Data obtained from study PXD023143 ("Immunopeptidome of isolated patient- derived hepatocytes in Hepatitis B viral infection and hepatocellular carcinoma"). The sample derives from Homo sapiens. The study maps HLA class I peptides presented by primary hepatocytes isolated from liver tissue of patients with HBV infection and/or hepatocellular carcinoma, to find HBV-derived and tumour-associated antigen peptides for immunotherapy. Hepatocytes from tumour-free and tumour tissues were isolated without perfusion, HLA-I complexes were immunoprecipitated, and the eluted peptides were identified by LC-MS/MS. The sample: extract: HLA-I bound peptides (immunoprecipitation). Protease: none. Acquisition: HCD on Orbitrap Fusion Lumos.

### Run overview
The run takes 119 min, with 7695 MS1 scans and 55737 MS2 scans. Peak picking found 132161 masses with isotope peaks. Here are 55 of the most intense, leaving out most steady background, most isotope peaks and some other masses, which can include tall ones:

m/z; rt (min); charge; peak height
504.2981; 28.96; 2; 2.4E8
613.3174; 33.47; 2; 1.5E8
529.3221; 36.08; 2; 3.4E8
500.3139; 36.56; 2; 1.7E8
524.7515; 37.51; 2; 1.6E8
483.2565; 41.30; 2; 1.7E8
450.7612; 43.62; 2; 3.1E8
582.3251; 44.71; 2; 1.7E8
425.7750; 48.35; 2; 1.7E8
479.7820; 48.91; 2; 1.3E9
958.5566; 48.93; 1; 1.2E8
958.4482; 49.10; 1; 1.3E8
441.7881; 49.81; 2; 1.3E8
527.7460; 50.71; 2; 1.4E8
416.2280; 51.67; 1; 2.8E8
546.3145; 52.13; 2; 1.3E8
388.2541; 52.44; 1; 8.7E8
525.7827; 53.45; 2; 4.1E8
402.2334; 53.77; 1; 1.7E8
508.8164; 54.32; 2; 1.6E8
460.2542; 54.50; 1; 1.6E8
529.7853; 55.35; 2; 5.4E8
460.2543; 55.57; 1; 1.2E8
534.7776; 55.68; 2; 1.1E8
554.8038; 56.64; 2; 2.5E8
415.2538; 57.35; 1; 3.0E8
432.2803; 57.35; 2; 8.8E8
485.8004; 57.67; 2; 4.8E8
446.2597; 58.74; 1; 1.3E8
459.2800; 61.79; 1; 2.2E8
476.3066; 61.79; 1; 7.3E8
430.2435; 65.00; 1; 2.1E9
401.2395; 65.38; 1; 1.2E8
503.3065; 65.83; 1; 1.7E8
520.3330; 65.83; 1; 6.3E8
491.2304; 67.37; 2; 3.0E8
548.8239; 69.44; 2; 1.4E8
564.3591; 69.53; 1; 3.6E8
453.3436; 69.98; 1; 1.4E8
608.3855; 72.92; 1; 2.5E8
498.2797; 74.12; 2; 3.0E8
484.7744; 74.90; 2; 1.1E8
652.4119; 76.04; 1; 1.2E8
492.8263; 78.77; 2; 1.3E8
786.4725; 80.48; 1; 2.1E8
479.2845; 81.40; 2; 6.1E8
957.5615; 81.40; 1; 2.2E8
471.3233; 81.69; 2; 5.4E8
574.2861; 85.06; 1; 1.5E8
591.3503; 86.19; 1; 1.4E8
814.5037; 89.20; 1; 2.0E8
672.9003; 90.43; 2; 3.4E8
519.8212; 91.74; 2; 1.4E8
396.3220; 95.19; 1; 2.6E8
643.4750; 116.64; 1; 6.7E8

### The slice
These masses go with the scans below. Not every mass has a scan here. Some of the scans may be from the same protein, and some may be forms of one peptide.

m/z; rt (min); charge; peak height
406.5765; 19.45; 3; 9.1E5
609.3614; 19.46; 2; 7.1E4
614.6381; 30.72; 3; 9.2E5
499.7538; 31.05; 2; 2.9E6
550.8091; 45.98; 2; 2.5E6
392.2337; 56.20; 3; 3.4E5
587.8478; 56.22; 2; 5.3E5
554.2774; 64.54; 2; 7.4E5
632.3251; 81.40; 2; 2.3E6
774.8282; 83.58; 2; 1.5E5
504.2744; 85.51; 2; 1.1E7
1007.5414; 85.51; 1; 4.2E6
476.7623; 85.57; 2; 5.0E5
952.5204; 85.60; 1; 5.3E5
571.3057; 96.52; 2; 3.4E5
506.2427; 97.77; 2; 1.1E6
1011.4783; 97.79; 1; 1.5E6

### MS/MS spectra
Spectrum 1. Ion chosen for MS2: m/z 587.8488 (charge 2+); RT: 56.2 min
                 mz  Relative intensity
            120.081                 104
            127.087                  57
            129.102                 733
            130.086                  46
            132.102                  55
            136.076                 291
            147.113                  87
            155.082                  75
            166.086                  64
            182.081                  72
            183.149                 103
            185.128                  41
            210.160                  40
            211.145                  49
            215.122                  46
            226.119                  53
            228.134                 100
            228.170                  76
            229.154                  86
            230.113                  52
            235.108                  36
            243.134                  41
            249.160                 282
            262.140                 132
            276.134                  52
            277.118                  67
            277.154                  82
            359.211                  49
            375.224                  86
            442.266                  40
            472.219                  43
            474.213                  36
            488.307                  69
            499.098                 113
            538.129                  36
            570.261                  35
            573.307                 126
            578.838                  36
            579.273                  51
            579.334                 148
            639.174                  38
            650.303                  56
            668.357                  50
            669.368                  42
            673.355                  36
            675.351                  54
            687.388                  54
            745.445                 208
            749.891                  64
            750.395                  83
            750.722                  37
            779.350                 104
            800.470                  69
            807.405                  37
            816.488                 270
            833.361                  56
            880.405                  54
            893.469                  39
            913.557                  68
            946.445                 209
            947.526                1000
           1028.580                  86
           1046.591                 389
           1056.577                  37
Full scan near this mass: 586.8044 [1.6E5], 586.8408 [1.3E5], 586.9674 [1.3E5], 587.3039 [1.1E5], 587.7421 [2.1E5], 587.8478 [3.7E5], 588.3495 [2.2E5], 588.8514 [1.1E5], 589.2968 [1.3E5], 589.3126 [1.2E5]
Marked peaks:
* 147.113 = y(1)
* 262.140 = y(2)
* 375.224 = y(3)
* 488.307 = y(4)
* 745.445 = y(7)
* 816.488 = y(8)
* 947.526 = y(9)
* 1046.591 = y(10)
* 228.170 = b(2)
* 359.211 = b(3)
* 687.388 = b(7)
* 800.470 = b(8)
* 913.557 = b(9)
* 1028.580 = b(10)
* 129.102 = y(1)-H2O
* 130.086 = y(1)-NH3
* 210.160 = b(2)-H2O
* 211.145 = b(2)-NH3
* 669.368 = b(7)-H2O
* 578.838 = prec-H2O++
* 579.334 = prec-NH3++
Peptide call: KVMAGSLLLDK
Conf.: almost certain
Source protein: Cytoplasmic FMR1-interacting protein 1 (CYFIP1, Q7L576)

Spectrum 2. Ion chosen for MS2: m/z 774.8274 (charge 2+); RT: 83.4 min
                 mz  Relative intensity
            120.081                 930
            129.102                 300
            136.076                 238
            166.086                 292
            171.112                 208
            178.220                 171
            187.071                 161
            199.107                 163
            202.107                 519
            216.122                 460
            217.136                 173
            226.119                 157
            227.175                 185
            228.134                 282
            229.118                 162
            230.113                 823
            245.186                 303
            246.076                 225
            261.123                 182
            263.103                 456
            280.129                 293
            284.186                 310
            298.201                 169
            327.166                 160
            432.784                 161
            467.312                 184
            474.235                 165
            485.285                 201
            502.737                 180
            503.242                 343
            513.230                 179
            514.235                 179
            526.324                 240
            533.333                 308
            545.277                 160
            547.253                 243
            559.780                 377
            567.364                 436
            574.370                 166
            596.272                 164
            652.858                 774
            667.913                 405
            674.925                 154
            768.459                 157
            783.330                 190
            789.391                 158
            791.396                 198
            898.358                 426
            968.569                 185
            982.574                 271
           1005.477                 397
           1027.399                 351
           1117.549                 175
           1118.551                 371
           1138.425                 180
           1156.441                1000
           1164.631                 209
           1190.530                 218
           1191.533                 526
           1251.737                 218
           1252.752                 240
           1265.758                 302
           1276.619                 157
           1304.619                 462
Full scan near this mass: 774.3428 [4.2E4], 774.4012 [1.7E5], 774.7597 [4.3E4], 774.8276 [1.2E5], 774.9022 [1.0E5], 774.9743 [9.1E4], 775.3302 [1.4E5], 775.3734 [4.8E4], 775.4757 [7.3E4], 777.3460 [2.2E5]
Marked peaks:
* 166.086 = y(1)
* 280.129 = y(2)
* 261.123 = b(2)
* 783.330 = b(7)
* 898.358 = b(8)
* 1027.399 = b(9)
* 1156.441 = b(10)
* 263.103 = y(2)-NH3
* 1138.425 = b(10)-H2O
* 120.081 = imm. F
* 136.076 = imm. Y
Peptide call: YPFSSSNDEELNF
Conf.: almost certain
Source protein: SH2/SH3 adapter protein NCK1 (NCK1, P16333)

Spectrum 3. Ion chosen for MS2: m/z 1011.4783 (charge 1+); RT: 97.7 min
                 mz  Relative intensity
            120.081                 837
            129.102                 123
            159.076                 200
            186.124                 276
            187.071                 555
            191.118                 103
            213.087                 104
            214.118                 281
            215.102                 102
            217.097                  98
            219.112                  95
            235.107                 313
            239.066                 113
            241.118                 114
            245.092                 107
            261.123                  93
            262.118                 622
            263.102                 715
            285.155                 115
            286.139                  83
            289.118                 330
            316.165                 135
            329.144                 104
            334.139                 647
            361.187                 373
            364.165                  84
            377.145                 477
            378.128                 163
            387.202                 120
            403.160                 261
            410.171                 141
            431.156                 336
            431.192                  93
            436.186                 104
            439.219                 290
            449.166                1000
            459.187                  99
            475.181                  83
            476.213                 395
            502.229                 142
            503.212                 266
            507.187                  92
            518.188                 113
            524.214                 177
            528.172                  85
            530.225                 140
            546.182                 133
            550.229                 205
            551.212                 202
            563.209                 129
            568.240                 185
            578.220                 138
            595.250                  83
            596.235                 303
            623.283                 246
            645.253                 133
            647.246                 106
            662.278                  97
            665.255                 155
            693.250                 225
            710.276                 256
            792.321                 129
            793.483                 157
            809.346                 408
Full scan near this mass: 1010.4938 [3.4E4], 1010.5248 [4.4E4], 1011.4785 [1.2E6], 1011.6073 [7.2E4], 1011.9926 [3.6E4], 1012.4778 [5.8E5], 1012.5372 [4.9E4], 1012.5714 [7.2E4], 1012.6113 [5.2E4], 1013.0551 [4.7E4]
Marked peaks:
* 187.071 = b(2)
* 334.139 = b(3)
* 449.166 = b(4)
* 596.235 = b(5)
* 710.276 = b(6)
* 809.346 = b(7)
* 431.156 = b(4)-H2O
* 578.220 = b(5)-H2O
* 693.250 = b(6)-NH3
* 792.321 = b(7)-NH3
* 159.076 = a(2)
* 568.240 = a(5)
* 285.155 = NVA internal
* 361.187 = FNV internal
* 377.145 = DFN internal
* 410.171 = FDF internal
* 476.213 = DFNV internal
* 524.214 = FDFN internal
* 120.081 = imm. F
Peptide call: DAFDFNVAL
Conf.: almost certain
Source protein: Adaptin ear-binding coat-associated protein 2 (NECAP2, Q9NVZ3)

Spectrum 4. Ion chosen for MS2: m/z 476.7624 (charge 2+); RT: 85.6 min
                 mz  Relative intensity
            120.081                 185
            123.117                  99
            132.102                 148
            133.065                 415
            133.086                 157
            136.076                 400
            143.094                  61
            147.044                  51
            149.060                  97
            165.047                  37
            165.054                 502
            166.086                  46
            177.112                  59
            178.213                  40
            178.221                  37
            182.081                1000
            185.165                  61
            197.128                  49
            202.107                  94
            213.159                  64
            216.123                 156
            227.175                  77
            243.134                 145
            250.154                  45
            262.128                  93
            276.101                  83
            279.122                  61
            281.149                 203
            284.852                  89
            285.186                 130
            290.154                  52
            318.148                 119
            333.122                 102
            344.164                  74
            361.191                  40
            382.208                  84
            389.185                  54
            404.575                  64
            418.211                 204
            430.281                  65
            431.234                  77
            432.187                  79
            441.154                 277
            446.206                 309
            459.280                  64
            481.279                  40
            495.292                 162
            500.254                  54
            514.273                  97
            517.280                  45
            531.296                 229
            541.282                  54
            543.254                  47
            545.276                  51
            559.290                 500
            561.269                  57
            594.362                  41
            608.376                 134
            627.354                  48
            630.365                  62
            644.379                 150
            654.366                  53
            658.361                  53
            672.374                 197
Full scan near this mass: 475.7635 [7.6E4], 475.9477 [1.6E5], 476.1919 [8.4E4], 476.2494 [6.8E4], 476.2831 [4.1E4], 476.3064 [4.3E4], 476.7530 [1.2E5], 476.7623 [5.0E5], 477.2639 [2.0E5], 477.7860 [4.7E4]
Marked peaks:
* 182.081 = y(1)
* 281.149 = y(2)
* 276.101 = b(3)
* 333.122 = b(4)
* 446.206 = b(5)
* 559.290 = b(6)
* 672.374 = b(7)
* 382.208 = b(5)-CH4SO
* 495.292 = b(6)-CH4SO
* 541.282 = b(6)-H2O
* 608.376 = b(7)-CH4SO
* 654.366 = b(7)-H2O
* 418.211 = a(5)
* 531.296 = a(6)
* 644.379 = a(7)
* 318.148 = M[Oxidation]GI internal
* 389.185 = AM[Oxidation]GI internal
* 431.234 = M[Oxidation]GII internal
* 136.076 = imm. Y
Peptide call: GAM[Oxidation]GIILVY
Conf.: almost certain
Source protein: Ras-related protein Rab-13 (RAB13, P51153)

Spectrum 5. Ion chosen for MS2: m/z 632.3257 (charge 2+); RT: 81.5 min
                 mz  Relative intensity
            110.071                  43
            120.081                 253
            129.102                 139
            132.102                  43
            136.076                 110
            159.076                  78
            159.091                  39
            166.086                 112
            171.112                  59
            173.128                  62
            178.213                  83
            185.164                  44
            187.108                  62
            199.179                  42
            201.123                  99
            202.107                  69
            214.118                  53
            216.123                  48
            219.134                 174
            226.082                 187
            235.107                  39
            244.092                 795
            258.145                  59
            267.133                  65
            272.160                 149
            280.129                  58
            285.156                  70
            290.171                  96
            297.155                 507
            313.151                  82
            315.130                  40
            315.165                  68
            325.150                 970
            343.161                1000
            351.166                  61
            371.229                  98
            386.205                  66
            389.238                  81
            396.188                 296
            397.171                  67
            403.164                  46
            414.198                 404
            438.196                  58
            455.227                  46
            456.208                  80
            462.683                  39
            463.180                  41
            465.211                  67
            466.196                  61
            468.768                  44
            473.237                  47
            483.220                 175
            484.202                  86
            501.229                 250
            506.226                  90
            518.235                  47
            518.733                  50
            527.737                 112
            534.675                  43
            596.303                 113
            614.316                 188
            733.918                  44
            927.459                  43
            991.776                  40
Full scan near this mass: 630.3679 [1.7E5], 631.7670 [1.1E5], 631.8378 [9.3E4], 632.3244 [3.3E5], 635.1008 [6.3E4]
Marked peaks: no ion series assigned
Peptide call: not identified

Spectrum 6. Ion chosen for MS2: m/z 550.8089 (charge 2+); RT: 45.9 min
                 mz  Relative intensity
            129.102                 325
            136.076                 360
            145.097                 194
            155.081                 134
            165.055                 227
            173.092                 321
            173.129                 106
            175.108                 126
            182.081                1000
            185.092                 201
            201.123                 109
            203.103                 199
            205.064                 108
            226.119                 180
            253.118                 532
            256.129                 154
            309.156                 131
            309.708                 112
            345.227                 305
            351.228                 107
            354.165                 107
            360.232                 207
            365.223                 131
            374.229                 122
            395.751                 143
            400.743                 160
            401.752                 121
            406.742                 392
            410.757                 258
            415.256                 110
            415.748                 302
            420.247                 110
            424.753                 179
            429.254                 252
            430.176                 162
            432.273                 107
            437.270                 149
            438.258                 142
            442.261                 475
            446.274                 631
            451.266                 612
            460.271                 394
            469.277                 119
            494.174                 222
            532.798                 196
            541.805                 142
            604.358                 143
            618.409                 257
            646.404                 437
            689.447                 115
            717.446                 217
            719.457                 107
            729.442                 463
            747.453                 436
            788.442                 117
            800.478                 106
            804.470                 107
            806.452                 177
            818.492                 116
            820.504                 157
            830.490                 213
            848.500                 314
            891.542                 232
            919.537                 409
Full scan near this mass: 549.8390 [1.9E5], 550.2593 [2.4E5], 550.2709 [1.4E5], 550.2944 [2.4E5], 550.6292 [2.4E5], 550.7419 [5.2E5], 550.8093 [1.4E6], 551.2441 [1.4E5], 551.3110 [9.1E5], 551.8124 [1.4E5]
Marked peaks:
* 182.081 = y(1)
* 253.118 = y(2)
* 354.165 = y(3)
* 432.273 = b(3)
* 646.404 = b(5)
* 747.453 = b(6)
* 374.229 = b(6)++
* 848.500 = b(7)
* 424.753 = b(7)++
* 919.537 = b(8)
* 460.271 = b(8)++
* 729.442 = b(6)-H2O
* 365.223 = b(6)-H2O++
* 830.490 = b(7)-H2O
* 415.748 = b(7)-H2O++
* 451.266 = b(8)-H2O++
* 618.409 = a(5)
* 719.457 = a(6)
* 820.504 = a(7)
* 891.542 = a(8)
* 541.805 = prec-H2O++
* 145.097 = TA-CO internal
* 155.081 = TA-H2O internal
* 173.092 = TA internal
* 175.108 = TT-CO internal
* 185.092 = TT-H2O internal
* 203.103 = TT internal
* 136.076 = imm. Y
Peptide call: RFKTITTAY
Conf.: almost certain
Source protein: Ras-related protein Rab-13 (RAB13, P51153)

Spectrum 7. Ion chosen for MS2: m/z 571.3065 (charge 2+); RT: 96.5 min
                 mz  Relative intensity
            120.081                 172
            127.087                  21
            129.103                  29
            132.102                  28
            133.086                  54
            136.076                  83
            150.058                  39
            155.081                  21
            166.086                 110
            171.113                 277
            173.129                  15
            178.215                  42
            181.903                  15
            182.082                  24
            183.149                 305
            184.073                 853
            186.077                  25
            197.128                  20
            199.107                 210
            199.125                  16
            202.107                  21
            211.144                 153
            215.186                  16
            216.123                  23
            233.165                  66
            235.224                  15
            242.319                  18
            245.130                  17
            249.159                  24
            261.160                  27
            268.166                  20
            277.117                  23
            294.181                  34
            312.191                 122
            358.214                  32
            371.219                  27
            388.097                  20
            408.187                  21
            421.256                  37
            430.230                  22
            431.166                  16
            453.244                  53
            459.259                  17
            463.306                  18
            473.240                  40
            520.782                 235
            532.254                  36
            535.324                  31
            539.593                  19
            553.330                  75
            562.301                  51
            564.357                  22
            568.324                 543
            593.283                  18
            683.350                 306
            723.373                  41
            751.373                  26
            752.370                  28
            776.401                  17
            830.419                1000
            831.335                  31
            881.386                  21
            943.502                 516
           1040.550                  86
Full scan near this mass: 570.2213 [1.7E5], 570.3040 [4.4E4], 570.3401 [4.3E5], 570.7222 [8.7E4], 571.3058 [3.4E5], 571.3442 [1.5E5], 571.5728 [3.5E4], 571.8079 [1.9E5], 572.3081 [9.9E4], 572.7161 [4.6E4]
Marked peaks:
* 166.086 = y(1)
* 421.256 = y(3)
* 568.324 = y(4)
* 683.350 = y(5)
* 830.419 = y(6)
* 943.502 = y(7)
* 1040.550 = y(8)
* 520.782 = y(8)++
* 199.107 = b(2)
* 312.191 = b(3)
* 459.259 = b(4)
* 294.181 = b(3)-H2O
* 430.230 = b(7)-H2O++
* 171.113 = a(2)
* 562.301 = prec-H2O++
* 183.149 = PI-CO internal
* 211.144 = PI internal
* 233.165 = IF-CO internal
* 261.160 = IF internal
* 358.214 = PIF internal
* 473.240 = PIFD internal
* 120.081 = imm. F
Peptide call: TPIFDFRVF
Conf.: almost certain
Source protein: Interferon regulatory factor 7 (IRF7, Q92985)

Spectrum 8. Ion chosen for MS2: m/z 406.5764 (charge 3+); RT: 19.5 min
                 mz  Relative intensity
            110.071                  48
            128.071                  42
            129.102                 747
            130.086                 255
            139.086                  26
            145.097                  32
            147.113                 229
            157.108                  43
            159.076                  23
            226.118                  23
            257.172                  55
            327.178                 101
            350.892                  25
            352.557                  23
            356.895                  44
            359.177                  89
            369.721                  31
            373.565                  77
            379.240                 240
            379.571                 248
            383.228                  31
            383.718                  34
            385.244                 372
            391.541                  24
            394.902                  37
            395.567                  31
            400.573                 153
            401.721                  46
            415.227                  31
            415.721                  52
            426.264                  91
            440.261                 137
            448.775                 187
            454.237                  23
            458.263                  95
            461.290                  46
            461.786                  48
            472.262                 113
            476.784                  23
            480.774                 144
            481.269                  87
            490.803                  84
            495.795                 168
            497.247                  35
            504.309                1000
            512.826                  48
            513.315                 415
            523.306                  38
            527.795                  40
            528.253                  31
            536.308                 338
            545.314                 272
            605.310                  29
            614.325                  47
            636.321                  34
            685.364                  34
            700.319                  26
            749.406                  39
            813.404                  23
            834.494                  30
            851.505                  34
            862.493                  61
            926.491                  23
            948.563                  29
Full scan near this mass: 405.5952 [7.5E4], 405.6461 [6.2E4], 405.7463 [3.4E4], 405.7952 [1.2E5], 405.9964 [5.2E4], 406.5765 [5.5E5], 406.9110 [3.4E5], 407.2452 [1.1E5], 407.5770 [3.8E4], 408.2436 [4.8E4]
Marked peaks:
* 147.113 = y(1)
* 359.177 = b(5)++
* 415.721 = b(6)++
* 472.262 = b(7)++
* 536.308 = b(8)++
* 129.102 = y(1)-H2O
* 130.086 = y(1)-NH3
* 497.247 = b(4)-CH4SO
* 700.319 = b(5)-NH3
* 813.404 = b(6)-NH3
* 926.491 = b(7)-NH3
* 527.795 = b(8)-NH3++
* 257.172 = a(2)
* 385.244 = prec-CH4SO+++
* 400.573 = prec-H2O+++
Peptide call: RQM[Oxidation]ERILKK
Conf.: almost certain
Source protein: Protein FAM32A (FAM32A, Q9Y421)

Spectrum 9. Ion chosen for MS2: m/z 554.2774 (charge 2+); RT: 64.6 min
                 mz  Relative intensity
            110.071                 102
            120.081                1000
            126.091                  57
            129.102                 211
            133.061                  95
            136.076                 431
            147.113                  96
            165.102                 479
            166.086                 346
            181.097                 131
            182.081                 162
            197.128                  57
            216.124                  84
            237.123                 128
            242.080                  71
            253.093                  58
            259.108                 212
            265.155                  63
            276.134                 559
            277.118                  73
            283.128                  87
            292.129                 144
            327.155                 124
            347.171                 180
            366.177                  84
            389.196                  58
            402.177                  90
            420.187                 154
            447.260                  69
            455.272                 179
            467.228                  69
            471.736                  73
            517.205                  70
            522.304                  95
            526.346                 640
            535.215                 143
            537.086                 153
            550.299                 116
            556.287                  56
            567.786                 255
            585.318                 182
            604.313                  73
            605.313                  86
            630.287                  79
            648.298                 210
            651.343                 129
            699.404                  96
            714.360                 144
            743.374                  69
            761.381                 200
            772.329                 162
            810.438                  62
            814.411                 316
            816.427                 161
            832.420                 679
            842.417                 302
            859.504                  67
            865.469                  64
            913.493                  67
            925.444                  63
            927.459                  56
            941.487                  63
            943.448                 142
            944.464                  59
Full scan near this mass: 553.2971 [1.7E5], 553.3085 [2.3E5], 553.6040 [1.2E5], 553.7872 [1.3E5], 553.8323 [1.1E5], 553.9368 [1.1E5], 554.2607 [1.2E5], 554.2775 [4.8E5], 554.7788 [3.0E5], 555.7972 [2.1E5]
Marked peaks:
* 182.081 = y(1)
* 283.128 = y(2)
* 420.187 = y(3)
* 535.215 = y(4)
* 648.298 = y(5)
* 761.381 = y(6)
* 832.420 = y(7)
* 276.134 = b(2)
* 347.171 = b(3)
* 402.177 = y(3)-H2O
* 517.205 = y(4)-H2O
* 630.287 = y(5)-H2O
* 743.374 = y(6)-H2O
* 814.411 = y(7)-H2O
* 943.448 = y(8)-NH3
* 471.736 = y(8)-H2O++
* 259.108 = b(2)-NH3
* 253.093 = DH internal
* 366.177 = LDH internal
* 467.228 = LDHT internal
* 110.071 = imm. H
* 120.081 = imm. F
* 136.076 = imm. Y
Peptide call: FQAILDHTY
Conf.: almost certain
Source protein: Actin-like protein 6A (ACTL6A, O96019)

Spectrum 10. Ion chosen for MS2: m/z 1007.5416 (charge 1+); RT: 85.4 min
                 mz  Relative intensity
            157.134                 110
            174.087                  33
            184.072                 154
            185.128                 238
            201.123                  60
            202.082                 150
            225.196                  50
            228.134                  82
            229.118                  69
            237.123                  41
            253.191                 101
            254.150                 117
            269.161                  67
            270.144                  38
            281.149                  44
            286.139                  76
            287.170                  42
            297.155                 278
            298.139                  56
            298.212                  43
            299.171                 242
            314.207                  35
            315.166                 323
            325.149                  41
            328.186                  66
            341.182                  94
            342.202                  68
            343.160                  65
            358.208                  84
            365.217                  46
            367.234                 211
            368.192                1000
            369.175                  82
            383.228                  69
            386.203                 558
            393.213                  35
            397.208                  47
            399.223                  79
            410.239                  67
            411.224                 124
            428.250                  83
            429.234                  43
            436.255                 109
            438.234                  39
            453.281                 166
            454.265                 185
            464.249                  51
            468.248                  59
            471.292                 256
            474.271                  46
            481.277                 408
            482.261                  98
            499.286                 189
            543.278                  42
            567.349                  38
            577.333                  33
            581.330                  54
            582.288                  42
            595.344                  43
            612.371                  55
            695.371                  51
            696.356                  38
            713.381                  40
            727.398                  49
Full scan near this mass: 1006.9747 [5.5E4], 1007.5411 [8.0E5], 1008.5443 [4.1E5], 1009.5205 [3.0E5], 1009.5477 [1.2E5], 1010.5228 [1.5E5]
Marked peaks:
* 281.149 = y(2)
* 185.128 = b(2)
* 299.171 = b(3)
* 386.203 = b(4)
* 499.286 = b(5)
* 612.371 = b(6)
* 727.398 = b(7)
* 368.192 = b(4)-H2O
* 369.175 = b(4)-NH3
* 481.277 = b(5)-H2O
* 482.261 = b(5)-NH3
* 595.344 = b(6)-NH3
* 157.134 = a(2)
* 358.208 = a(4)
* 471.292 = a(5)
* 174.087 = NS-CO internal
* 184.072 = NS-H2O internal
* 201.123 = SI internal
* 202.082 = NS internal
* 228.134 = LN internal
* 229.118 = ID internal
* 297.155 = LNS-H2O internal
* 314.207 = SII internal
* 315.166 = LNS internal
* 328.186 = IDV internal
* 342.202 = IID internal
* 428.250 = LNSI internal
* 429.234 = SIID internal
Peptide call: ALNSIIDVY
Conf.: almost certain
Source protein: Protein S100-A8 (S100A8, P05109)

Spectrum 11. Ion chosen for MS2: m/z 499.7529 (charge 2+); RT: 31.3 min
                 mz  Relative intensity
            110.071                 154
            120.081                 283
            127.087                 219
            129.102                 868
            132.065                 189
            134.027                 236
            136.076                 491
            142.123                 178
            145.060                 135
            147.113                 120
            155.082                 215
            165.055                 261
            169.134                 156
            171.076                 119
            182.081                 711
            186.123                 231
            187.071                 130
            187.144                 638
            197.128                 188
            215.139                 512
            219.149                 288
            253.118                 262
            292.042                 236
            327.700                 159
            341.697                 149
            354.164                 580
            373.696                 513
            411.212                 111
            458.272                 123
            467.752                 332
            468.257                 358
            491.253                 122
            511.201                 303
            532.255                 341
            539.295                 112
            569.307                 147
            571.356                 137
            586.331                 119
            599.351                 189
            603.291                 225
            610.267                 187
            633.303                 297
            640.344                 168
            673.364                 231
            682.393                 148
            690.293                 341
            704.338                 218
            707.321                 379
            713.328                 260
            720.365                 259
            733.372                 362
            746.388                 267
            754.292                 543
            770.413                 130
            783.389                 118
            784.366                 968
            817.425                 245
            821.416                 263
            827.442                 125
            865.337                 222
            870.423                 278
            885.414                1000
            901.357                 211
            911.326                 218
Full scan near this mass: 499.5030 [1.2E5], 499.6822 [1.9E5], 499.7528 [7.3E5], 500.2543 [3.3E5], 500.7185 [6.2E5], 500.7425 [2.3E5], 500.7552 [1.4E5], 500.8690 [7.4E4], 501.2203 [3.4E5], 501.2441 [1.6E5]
Marked peaks:
* 182.081 = y(1)
* 253.118 = y(2)
* 713.328 = y(6)
* 784.366 = y(7)
* 885.414 = y(8)
* 215.139 = b(2)
* 599.351 = b(6)
* 746.388 = b(7)
* 373.696 = b(7)++
* 817.425 = b(8)
* 720.365 = y(7)-CH4SO
* 821.416 = y(8)-CH4SO
* 197.128 = b(2)-H2O
* 187.144 = a(2)
* 571.356 = a(6)
* 467.752 = prec-CH4SO++
* 136.076 = imm. Y
* 468.257 = prec-CH4SO++ isotope
Peptide call: ITAKGQM[Oxidation]AY
Conf.: almost certain
Source protein: Adaptin ear-binding coat-associated protein 2 (NECAP2, Q9NVZ3)

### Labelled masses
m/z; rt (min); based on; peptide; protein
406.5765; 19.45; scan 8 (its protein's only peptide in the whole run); RQM[Oxidation]ERILKK; FAM32A (rests on one peptide)
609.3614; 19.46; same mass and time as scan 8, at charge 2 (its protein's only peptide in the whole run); RQM[Oxidation]ERILKK; FAM32A (rests on one peptide)
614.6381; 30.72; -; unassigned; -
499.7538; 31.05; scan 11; ITAKGQM[Oxidation]AY; NECAP2
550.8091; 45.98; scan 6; RFKTITTAY; RAB13
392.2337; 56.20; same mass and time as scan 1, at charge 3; KVMAGSLLLDK; CYFIP1
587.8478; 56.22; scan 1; KVMAGSLLLDK; CYFIP1
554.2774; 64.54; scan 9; FQAILDHTY; ACTL6A
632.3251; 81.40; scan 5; unassigned; -
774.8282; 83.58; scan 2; YPFSSSNDEELNF; NCK1
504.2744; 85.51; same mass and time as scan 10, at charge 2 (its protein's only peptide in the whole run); ALNSIIDVY; S100A8 (rests on one peptide)
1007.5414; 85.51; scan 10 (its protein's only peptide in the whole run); ALNSIIDVY; S100A8 (rests on one peptide)
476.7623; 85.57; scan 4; GAM[Oxidation]GIILVY; RAB13
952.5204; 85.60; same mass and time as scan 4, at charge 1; GAM[Oxidation]GIILVY; RAB13
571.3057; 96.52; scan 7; TPIFDFRVF; IRF7
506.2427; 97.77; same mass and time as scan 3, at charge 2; DAFDFNVAL; NECAP2
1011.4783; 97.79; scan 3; DAFDFNVAL; NECAP2

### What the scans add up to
- Scans 3 and 11: 2 peptides of Adaptin ear-binding coat-associated protein 2 (NECAP2, Q9NVZ3). These scans cover residues 48-56 and 114-122 of its 263 residues.
- Scans 4 and 6: 2 peptides of Ras-related protein Rab-13 (RAB13, P51153). These scans cover residues 69-77 and 80-88 of its 203 residues.